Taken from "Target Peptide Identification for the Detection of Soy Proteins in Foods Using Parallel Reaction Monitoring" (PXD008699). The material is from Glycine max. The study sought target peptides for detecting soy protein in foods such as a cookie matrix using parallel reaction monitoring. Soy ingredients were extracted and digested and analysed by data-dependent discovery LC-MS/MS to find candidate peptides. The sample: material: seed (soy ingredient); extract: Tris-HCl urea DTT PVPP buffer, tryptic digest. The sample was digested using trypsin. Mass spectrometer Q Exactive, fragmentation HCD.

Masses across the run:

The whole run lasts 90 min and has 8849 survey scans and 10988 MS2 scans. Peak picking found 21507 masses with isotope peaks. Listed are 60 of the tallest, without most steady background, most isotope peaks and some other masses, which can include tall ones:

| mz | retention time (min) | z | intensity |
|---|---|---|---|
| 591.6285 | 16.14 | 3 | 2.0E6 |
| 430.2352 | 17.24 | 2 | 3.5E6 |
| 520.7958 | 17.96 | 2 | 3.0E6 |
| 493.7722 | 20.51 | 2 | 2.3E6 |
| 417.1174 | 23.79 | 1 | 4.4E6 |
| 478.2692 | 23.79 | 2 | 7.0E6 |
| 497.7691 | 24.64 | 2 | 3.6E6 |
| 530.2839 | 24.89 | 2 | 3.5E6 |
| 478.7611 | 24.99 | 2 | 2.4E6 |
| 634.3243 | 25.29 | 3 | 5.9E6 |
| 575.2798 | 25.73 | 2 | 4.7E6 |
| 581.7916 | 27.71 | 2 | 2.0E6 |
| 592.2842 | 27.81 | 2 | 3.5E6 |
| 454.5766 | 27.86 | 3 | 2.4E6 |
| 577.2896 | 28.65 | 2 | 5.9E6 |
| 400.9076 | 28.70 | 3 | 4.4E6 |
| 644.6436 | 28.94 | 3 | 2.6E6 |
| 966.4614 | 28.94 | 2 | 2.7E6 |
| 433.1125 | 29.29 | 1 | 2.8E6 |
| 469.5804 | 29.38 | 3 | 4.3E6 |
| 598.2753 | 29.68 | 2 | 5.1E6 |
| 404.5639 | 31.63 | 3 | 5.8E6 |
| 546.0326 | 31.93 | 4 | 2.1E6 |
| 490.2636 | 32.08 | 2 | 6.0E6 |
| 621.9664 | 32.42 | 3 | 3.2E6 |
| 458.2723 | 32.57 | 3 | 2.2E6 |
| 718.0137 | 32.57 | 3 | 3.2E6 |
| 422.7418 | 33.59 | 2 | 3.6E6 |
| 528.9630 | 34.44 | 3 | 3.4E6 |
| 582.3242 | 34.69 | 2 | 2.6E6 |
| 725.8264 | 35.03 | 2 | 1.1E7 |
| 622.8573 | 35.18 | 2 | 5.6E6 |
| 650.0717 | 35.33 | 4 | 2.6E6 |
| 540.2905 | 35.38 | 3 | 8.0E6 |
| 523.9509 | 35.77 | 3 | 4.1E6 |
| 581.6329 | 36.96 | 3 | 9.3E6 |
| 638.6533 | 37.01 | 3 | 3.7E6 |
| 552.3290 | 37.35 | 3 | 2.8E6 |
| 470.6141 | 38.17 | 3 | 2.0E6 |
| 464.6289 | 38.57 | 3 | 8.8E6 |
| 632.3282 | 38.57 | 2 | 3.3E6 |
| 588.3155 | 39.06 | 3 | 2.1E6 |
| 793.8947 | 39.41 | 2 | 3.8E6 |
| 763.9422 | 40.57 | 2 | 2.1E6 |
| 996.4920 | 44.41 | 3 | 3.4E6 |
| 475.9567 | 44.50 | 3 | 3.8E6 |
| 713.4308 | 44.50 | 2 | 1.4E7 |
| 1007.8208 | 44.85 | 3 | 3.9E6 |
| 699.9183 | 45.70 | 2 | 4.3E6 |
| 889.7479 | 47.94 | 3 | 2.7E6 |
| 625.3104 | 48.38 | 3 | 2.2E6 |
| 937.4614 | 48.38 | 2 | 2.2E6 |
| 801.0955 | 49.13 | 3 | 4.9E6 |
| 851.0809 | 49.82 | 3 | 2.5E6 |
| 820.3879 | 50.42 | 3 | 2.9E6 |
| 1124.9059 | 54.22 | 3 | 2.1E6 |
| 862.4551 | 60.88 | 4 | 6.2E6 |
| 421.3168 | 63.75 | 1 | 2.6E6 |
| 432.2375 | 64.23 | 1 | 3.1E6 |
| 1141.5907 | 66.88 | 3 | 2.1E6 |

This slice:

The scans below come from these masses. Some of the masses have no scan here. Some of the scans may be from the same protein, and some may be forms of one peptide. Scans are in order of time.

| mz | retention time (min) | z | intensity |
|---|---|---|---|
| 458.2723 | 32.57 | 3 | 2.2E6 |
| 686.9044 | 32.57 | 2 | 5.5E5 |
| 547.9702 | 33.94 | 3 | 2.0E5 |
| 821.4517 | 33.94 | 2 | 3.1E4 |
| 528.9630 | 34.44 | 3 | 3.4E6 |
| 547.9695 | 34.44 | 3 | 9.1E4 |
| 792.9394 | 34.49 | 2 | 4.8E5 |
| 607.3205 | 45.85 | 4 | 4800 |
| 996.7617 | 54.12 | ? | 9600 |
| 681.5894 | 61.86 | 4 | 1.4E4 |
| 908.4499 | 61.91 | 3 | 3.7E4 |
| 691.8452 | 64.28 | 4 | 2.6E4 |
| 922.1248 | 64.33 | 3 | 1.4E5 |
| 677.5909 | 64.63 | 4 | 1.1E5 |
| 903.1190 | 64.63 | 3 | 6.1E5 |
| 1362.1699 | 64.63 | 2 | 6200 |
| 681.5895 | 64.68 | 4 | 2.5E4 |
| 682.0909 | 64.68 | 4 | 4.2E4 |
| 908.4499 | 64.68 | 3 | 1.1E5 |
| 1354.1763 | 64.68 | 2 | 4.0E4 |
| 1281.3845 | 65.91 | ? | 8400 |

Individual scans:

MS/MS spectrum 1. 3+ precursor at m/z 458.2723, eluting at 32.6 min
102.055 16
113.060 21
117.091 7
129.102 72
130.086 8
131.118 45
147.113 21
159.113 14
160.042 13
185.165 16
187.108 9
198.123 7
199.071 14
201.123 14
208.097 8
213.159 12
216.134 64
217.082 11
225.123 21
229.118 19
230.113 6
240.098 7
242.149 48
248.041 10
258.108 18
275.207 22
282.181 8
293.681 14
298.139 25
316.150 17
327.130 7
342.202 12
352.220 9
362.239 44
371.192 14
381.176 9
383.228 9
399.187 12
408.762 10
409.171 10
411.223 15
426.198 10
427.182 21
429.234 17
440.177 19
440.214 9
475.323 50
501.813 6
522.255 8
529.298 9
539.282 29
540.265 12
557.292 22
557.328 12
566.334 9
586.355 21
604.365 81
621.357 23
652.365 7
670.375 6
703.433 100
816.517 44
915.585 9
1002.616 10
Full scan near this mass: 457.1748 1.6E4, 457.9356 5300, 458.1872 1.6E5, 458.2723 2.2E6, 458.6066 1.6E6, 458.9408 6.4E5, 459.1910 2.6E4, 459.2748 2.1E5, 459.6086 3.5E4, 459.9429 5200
Assignments:
ion	m/z
y1	147.113
y2	275.207
y3	362.239
y4	475.323
y5	604.365
y6	703.433
y6^2	352.220
y7	816.517
y7^2	408.762
y8	915.585
y9	1002.616
y9^2	501.813
y10^2	566.334
b2	242.149
b3	371.192
b5	557.292
b6	670.375
y1-18	129.102
y1-17	130.086
y5-18	586.355
y5-18^2	293.681
y10-18^2	557.328
y11-18^2	621.357
b2-17	225.123
b4-18	440.214
b5-18	539.282
b5-17	540.265
b6-18	652.365
a5	529.298
SV-28 internal	159.113
VI-28 internal	185.165
SV internal	187.108
SK-18 internal	198.123
ES-18 internal	199.071
IS internal	201.123
VI internal	213.159
SK internal	216.134
ES internal	217.082
VE internal	229.118
QE-28 internal	230.113
QE-18 internal	240.098
QE internal	258.108
ESV-18 internal	298.139
ESV internal	316.150
IVE internal	342.202
ESVI internal	429.234
imm. E	102.055
Suggested sequence: LQESVIVEISKK - 99%
Protein: Beta-conglycinin alpha' subunit (CG-1, P11827)

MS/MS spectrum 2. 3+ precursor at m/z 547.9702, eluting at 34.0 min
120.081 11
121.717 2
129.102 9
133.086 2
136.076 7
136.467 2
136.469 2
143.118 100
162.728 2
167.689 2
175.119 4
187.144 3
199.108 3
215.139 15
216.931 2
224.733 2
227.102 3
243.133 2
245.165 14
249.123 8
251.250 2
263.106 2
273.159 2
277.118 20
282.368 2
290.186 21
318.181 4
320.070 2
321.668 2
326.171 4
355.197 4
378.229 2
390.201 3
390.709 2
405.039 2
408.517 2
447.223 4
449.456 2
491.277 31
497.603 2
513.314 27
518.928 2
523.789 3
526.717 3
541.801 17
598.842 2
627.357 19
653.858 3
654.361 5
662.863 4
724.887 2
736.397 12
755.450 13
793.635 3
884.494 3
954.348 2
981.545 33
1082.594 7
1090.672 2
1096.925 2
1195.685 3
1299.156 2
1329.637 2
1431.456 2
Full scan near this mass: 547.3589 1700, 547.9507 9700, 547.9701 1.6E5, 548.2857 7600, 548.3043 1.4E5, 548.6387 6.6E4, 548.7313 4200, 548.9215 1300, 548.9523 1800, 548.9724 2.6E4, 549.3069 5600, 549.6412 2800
Assignments:
ion	m/z
y1	175.119
y4	513.314
y5	627.357
y6	755.450
y6^2	378.229
y7	884.494
y8	981.545
y8^2	491.277
y9	1082.594
y9^2	541.801
y10	1195.685
y11^2	662.863
y12^2	736.397
b2	318.181
b3	447.223
y11-18^2	653.858
a1	143.118
a2	290.186
IT-28 internal	187.144
TP internal	199.108
IT internal	215.139
PE internal	227.102
EI internal	243.133
FE-28 internal	249.123
FE internal	277.118
PEK internal	355.197
FEI internal	390.201
imm. F	120.081
y11-18^2+i	654.361
Suggested sequence: (+57.02)-LFEITPEKNPQLR - 85%
Protein: Beta-conglycinin alpha' subunit (CG-1, P11827)

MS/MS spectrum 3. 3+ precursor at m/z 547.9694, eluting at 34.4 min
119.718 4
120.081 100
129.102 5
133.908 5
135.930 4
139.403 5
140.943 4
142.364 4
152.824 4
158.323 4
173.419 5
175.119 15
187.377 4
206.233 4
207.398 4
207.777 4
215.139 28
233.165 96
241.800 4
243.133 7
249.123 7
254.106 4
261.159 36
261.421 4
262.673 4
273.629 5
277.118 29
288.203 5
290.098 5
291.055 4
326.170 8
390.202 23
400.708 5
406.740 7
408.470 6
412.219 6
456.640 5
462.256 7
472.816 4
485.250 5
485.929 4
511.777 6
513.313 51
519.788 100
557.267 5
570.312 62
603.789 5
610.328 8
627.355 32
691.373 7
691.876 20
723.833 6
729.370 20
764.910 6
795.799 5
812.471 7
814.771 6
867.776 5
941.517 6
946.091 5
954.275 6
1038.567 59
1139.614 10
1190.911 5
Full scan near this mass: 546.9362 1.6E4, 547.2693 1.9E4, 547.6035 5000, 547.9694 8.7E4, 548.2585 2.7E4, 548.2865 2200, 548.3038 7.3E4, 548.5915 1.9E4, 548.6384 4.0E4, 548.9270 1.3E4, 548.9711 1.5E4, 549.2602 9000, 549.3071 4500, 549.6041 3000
The same precursor as scan 2 and at about the same time. A modification may sit on another residue here, which would move the fragments between the two sites. The peaks in common include that scan's y1, y4 and y5.
Assignments:
ion	m/z
y1	175.119
y2	288.203
y4	513.313
y5	627.355
y6	812.471
y6^2	406.740
y7	941.517
y8	1038.567
y8^2	519.788
y9	1139.614
y9^2	570.312
y11^2	691.373
y12^2	764.910
b2	261.159
b3	390.202
y5-17	610.328
y7-18^2	462.256
a2	233.165
IT internal	215.139
EI internal	243.133
FE-28 internal	249.123
FE internal	277.118
PEK(+57.02) internal	412.219
imm. F	120.081
Suggested sequence: LFEITPEK(+57.02)NPQLR - 90%
Protein: Beta-conglycinin alpha' subunit (CG-1, P11827)

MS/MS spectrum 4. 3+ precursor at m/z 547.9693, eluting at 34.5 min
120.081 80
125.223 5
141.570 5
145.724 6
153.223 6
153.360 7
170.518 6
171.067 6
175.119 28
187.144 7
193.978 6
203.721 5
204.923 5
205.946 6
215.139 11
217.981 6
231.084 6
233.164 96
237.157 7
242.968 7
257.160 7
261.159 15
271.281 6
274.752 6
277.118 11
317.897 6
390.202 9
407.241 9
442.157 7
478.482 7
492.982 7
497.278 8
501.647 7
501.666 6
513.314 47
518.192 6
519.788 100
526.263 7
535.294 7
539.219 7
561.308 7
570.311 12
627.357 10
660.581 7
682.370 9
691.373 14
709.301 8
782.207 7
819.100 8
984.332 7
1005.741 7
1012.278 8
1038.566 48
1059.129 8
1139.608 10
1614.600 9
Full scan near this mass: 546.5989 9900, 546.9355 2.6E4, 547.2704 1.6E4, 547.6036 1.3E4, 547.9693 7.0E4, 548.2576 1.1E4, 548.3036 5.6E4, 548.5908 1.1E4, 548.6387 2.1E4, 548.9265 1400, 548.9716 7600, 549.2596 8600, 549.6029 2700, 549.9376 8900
The same precursor as scan 3 and at about the same time. Shared peaks include that scan's y1, y4, y5, y8, y8^2, y9, y9^2 and y11^2.
Assignments:
ion	m/z
y1	175.119
y4	513.314
y4^2	257.160
y5	627.357
y8	1038.566
y8^2	519.788
y9	1139.608
y9^2	570.311
y11^2	691.373
b2	261.159
b3	390.202
y9-18^2	561.308
y11-18^2	682.370
a2	233.164
IT-28 internal	187.144
IT internal	215.139
FE internal	277.118
PEK(+57.02)N internal	526.263
imm. F	120.081
Suggested sequence: LFEITPEK(+57.02)NPQLR - 50%; alternatively LFEITPE(+57.02)KNPQLR - 20%
These differ only in where the modification sits.
Protein: Beta-conglycinin alpha' subunit (CG-1, P11827), if the peptide is right

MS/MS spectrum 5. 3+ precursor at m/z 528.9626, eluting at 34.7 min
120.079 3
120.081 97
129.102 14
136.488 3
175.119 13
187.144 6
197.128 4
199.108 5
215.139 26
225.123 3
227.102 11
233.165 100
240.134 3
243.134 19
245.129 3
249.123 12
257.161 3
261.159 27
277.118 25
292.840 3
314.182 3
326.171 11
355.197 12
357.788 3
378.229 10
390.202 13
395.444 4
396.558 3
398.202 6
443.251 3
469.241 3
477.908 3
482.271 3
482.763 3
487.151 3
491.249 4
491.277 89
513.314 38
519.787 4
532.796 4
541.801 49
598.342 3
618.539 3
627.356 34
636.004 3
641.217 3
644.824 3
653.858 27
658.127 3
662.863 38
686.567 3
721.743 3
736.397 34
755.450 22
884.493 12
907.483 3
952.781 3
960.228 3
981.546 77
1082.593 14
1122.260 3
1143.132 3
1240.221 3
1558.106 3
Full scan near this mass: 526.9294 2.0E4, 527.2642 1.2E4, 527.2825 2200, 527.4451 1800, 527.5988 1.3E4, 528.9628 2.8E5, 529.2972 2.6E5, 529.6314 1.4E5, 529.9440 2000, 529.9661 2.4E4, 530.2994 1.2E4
Against scan 3, the neutral mass is about 57.02 Da lighter. Recurring here: that scan's b2, b3, y1, y4 and y5. Shifted by that mass, divided by the ion's charge: scan 3's y6 to 755.450, y6^2 to 378.229, y7 to 884.493, y8 to 981.546, y8^2 to 491.277.
Assignments:
ion	m/z
y1	175.119
y4	513.314
y4^2	257.161
y5	627.356
y5^2	314.182
y6	755.450
y6^2	378.229
y7	884.493
y8	981.546
y8^2	491.277
y9	1082.593
y9^2	541.801
y10^2	598.342
y11^2	662.863
y12^2	736.397
b2	261.159
b3	390.202
y8-18^2	482.271
y8-17^2	482.763
y9-18^2	532.796
y11-18^2	653.858
a2	233.165
IT-28 internal	187.144
IT-18 internal	197.128
TP internal	199.108
IT internal	215.139
EI-18 internal	225.123
PE internal	227.102
EI internal	243.134
FE-28 internal	249.123
FE internal	277.118
PEK internal	355.197
PEKN internal	469.241
FEIT internal	491.249
imm. F	120.081
Suggested sequence: LFEITPEKNPQLR - 99%
Protein: Beta-conglycinin alpha' subunit (CG-1, P11827)

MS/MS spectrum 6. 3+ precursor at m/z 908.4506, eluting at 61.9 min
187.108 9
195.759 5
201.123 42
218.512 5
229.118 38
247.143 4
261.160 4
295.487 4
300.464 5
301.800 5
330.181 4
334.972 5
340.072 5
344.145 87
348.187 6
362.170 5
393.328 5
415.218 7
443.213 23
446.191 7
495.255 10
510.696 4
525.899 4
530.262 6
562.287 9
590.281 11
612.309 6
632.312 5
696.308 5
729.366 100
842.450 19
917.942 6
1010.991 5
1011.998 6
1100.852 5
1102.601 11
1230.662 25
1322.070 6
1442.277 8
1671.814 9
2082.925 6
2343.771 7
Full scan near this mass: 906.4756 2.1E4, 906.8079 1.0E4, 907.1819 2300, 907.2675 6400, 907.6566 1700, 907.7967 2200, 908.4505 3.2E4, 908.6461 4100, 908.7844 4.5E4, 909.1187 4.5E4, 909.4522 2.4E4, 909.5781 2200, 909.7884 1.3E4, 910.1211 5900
Assignments:
ion	m/z
y3	348.187
y4	495.255
y5	632.312
y6	729.366
y7	842.450
y9	1102.601
y11	1230.662
y16^2	917.942
y18^2	1010.991
b2	229.118
b3	344.145
b4	443.213
b5	590.281
y15-64	1671.814
a2	201.123
a4	415.218
a5	562.287
SV internal	187.108
VF internal	247.143
FL internal	261.160
DVF internal	362.170
Suggested sequence: DLDVFLSVVDM(+15.99)NEGALFLPHFNSK - 99%
Protein: Beta-conglycinin alpha' subunit (CG-1, P11827)

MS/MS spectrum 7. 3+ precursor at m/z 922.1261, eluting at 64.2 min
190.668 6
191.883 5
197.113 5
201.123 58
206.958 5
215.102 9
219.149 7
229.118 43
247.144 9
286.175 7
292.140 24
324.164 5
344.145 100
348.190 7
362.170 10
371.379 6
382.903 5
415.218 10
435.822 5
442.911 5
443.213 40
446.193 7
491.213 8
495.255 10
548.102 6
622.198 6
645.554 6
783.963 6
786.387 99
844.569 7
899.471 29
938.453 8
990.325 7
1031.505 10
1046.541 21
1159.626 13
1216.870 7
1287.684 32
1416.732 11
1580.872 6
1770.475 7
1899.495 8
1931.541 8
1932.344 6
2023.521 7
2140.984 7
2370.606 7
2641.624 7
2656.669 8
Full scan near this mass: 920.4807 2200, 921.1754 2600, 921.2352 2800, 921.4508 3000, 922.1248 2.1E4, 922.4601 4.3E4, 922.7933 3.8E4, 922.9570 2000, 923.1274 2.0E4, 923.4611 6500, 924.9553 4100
Compared with scan 6, the neutral mass is about 41.03 Da heavier. Shared peaks include scan 6's b2, b3, b4, y3 and y4. Moved by the same mass, divided by the ion's charge: scan 6's y16^2 to 938.453, y18^2 to 1031.505.
Assignments:
ion	m/z
y3	348.190
y4	495.255
y6	786.387
y7	899.471
y8	1046.541
y9	1159.626
y11	1287.684
y12	1416.732
y16^2	938.453
y18^2	1031.505
b2	229.118
b3	344.145
b4	443.213
a2	201.123
a4	415.218
DV internal	215.102
VF-28 internal	219.149
VF internal	247.144
SVV internal	286.175
PH(+57.02) internal	292.140
DVF internal	362.170
Suggested sequence: DLDVFLSVVDMNEGALFLPH(+57.02)FNSK - 75%
Protein: Beta-conglycinin alpha' subunit (CG-1, P11827), if the peptide is right

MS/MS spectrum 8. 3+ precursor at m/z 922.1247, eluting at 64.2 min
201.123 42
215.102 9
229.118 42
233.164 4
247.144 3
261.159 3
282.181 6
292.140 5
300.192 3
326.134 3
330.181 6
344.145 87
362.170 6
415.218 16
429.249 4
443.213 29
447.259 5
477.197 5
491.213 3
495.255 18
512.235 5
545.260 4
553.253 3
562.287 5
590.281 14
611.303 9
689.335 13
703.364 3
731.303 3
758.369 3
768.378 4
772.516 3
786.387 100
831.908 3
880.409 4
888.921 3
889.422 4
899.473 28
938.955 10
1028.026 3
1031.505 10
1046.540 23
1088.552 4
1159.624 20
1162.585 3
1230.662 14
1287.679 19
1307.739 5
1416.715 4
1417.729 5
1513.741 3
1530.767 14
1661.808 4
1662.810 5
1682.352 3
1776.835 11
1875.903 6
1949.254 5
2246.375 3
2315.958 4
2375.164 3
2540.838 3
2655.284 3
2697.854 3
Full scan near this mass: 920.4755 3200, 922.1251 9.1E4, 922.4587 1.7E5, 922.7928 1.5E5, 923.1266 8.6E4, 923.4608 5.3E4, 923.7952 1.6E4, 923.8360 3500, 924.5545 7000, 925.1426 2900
Relative to scan 6, this peptide measures about 41.02 Da heavier. The peaks in common include that scan's b2, b3, b4, b5 and y4. Shifted by that mass, divided by the ion's charge: that scan's y18^2 to 1031.505.
Assignments:
ion	m/z
y4	495.255
y5	689.335
y6	786.387
y7	899.473
y8	1046.540
y9	1159.624
y10	1230.662
y11	1287.679
y12	1416.715
y13	1530.767
y14	1661.808
y15	1776.835
y15^2	888.921
y16	1875.903
y18^2	1031.505
b2	229.118
b3	344.145
b4	443.213
b5	590.281
b6	703.364
y3-18	330.181
y6-18	768.378
y13-17	1513.741
y15-17^2	880.409
b3-18	326.134
a2	201.123
a4	415.218
a5	562.287
DV internal	215.102
FL-28 internal	233.164
VF internal	247.144
FL internal	261.159
LSV-18 internal	282.181
PH(+57.02) internal	292.140
LSV internal	300.192
DVF internal	362.170
VFLS internal	447.259
PH(+57.02)FN internal	553.253
y15^2+i	889.422
y12+i	1417.729
y14+i	1662.810
Suggested sequence: DLDVFLSVVDMNEGALFLPH(+57.02)FNSK - 90%
Protein: Beta-conglycinin alpha' subunit (CG-1, P11827)

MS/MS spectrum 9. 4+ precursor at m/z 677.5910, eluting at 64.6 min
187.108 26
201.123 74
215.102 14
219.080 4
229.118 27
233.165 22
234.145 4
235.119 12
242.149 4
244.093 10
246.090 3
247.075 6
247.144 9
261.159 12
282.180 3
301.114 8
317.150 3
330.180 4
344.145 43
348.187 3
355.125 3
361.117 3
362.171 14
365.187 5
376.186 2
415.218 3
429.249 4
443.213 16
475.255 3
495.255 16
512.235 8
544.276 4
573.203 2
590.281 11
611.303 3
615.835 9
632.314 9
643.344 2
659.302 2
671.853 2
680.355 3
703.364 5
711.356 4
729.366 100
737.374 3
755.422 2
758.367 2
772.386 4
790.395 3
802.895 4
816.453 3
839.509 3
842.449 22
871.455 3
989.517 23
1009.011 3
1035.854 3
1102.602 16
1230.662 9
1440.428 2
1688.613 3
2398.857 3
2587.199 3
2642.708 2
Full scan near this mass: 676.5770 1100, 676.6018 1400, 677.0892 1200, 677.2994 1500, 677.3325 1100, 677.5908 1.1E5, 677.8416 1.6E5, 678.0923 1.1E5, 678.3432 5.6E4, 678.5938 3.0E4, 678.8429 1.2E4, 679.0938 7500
Compared with scan 8, this peptide measures about 57.02 Da lighter. Shared peaks include scan 8's b2, b3, b4, b5, b6 and y4. Moved by the same mass: scan 8's y5 to 632.314, y6 to 729.366, y7 to 842.449, y8 to 989.517, y9 to 1102.602.
Assignments:
ion	m/z
y2	234.145
y3	348.187
y4	495.255
y5	632.314
y6	729.366
y6^2	365.187
y7	842.449
y8	989.517
y9	1102.602
y11	1230.662
y11^2	615.835
y12^2	680.355
y13^2	737.374
y14^2	802.895
b2	229.118
b3	344.145
b4	443.213
b5	590.281
b6	703.364
b7	790.395
y3-18	330.180
y6-18	711.356
b7-18	772.386
b8-18	871.455
a2	201.123
a4	415.218
SV internal	187.108
DV internal	215.102
DM-28 internal	219.080
FL-28 internal	233.165
PH internal	235.119
GAL internal	242.149
NE internal	244.093
MN internal	246.090
DM internal	247.075
VF internal	247.144
FL internal	261.159
NEG internal	301.114
DMN internal	361.117
DVF internal	362.171
LDVF internal	475.255
Suggested sequence: DLDVFLSVVDMNEGALFLPHFNSK - 99%
Protein: Beta-conglycinin alpha' subunit (CG-1, P11827)

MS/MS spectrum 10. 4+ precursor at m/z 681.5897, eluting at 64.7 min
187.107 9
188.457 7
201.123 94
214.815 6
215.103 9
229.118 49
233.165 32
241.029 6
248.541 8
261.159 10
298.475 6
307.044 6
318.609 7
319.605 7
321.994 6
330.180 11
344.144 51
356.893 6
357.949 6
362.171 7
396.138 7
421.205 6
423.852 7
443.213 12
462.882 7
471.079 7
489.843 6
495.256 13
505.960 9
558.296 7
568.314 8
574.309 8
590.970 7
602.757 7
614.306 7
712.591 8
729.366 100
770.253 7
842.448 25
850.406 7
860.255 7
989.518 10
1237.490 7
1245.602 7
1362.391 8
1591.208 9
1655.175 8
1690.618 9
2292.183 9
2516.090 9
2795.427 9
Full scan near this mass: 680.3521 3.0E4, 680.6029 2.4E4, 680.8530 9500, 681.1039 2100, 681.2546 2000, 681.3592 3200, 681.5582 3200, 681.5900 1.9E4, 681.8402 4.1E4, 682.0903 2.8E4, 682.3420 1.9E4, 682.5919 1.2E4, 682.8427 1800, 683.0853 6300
Same neutral mass as scan 6, at another charge, but 3 min later. Recurring here: that scan's b2, b3, b4, y4, y6 and y7.
Assignments:
ion	m/z
y4	495.256
y6	729.366
y7	842.448
y8	989.518
b2	229.118
b3	344.144
b4	443.213
b22^2	1245.602
y3-18	330.180
y5-18	614.306
a2	201.123
SV internal	187.107
DV internal	215.103
FL-28 internal	233.165
FL internal	261.159
DVF internal	362.171
Suggested sequence: DLDVFLSVVDM(+15.99)NEGALFLPHFNSK - 90%
Protein: Beta-conglycinin alpha' subunit (CG-1, P11827)

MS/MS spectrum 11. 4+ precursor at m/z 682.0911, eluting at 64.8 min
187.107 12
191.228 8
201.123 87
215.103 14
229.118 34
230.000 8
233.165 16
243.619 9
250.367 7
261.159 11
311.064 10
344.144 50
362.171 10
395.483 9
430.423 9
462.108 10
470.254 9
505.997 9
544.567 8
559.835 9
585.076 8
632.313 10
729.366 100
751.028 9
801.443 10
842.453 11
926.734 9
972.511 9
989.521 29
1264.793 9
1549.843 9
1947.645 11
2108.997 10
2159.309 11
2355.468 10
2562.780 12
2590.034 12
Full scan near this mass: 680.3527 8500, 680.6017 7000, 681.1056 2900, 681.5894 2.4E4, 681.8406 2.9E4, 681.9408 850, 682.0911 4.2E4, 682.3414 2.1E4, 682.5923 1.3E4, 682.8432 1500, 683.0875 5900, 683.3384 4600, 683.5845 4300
Assignments:
ion	m/z
y5	632.313
y6	729.366
y7	842.453
y8	989.521
b2	229.118
b3	344.144
a2	201.123
SV internal	187.107
DV internal	215.103
FL-28 internal	233.165
FL internal	261.159
DVF internal	362.171
Suggested sequence: DLDVFLSVVDM(+15.99)NEGALFLPHFNSK with an M+2 precursor - 90%
Protein: Beta-conglycinin alpha' subunit (CG-1, P11827)

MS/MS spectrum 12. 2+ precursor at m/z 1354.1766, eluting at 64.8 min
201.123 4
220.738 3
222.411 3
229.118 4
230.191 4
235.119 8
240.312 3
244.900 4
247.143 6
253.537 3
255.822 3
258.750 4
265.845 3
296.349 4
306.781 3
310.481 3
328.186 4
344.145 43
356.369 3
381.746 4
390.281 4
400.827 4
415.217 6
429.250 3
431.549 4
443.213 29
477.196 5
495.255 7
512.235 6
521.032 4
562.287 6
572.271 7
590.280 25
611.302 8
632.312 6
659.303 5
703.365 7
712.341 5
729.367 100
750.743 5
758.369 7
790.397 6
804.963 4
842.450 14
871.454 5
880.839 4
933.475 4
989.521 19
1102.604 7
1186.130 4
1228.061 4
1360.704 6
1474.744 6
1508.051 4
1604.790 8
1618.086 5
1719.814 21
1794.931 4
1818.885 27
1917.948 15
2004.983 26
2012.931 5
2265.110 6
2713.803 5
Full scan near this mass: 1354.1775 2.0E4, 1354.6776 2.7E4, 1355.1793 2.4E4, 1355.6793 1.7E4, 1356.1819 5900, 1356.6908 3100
Same neutral mass as scan 9, in a different charge state and at about the same time. Shared peaks include scan 9's b6, b7, y4, y5, y6, y7, y8 and y9.
Assignments:
ion	m/z
y4	495.255
y5	632.312
y6	729.367
y7	842.450
y8	989.521
y9	1102.604
y14	1604.790
y15	1719.814
y16	1818.885
y17	1917.948
y18	2004.983
b2	229.118
b3	344.145
b4	443.213
b5	590.280
b6	703.365
b7	790.397
y6-17	712.341
b5-18	572.271
b8-18	871.454
a2	201.123
a4	415.217
a5	562.287
PH internal	235.119
VF internal	247.143
LDV internal	328.186
Suggested sequence: DLDVFLSVVDMNEGALFLPHFNSK - 99%
Protein: Beta-conglycinin alpha' subunit (CG-1, P11827)

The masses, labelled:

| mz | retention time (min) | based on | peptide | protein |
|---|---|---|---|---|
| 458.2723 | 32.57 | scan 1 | LQESVIVEISKK | CG-1 |
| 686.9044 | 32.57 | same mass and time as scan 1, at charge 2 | LQESVIVEISKK | CG-1 |
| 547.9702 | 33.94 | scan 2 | (+57.02)-LFEITPEKNPQLR | CG-1 |
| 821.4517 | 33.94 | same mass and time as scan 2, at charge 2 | (+57.02)-LFEITPEKNPQLR | CG-1 |
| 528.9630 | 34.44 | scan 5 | LFEITPEKNPQLR | CG-1 |
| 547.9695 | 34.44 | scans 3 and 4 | LFEITPEK(+57.02)NPQLR | CG-1 |
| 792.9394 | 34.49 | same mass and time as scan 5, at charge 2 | LFEITPEKNPQLR | CG-1 |
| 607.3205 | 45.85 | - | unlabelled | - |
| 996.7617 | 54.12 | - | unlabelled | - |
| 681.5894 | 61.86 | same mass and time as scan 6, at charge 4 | DLDVFLSVVDM(+15.99)NEGALFLPHFNSK | CG-1 |
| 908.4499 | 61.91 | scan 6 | DLDVFLSVVDM(+15.99)NEGALFLPHFNSK | CG-1 |
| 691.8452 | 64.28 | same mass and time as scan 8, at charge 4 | DLDVFLSVVDMNEGALFLPH(+57.02)FNSK | CG-1 |
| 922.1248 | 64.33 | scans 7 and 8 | DLDVFLSVVDMNEGALFLPH(+57.02)FNSK | CG-1 |
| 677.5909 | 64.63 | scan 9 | DLDVFLSVVDMNEGALFLPHFNSK | CG-1 |
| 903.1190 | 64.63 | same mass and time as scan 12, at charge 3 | DLDVFLSVVDMNEGALFLPHFNSK | CG-1 |
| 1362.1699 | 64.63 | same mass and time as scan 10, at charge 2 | DLDVFLSVVDM(+15.99)NEGALFLPHFNSK | CG-1 |
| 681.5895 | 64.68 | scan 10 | DLDVFLSVVDM(+15.99)NEGALFLPHFNSK | CG-1 |
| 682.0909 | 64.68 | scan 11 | DLDVFLSVVDM(+15.99)NEGALFLPHFNSK with an M+2 precursor | CG-1 |
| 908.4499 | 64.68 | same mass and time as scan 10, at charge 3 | DLDVFLSVVDM(+15.99)NEGALFLPHFNSK | CG-1 |
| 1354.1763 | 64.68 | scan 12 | DLDVFLSVVDMNEGALFLPHFNSK | CG-1 |
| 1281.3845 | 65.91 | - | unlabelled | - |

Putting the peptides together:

- Scans 1, 2, 3, 5, 6, 8, 9, 10, 11 and 12: 3 peptides of Beta-conglycinin alpha' subunit (CG-1, P11827). These scans cover residues 387-398 and 438-474 of its 621 residues. Scans 4 and 7 may belong here too.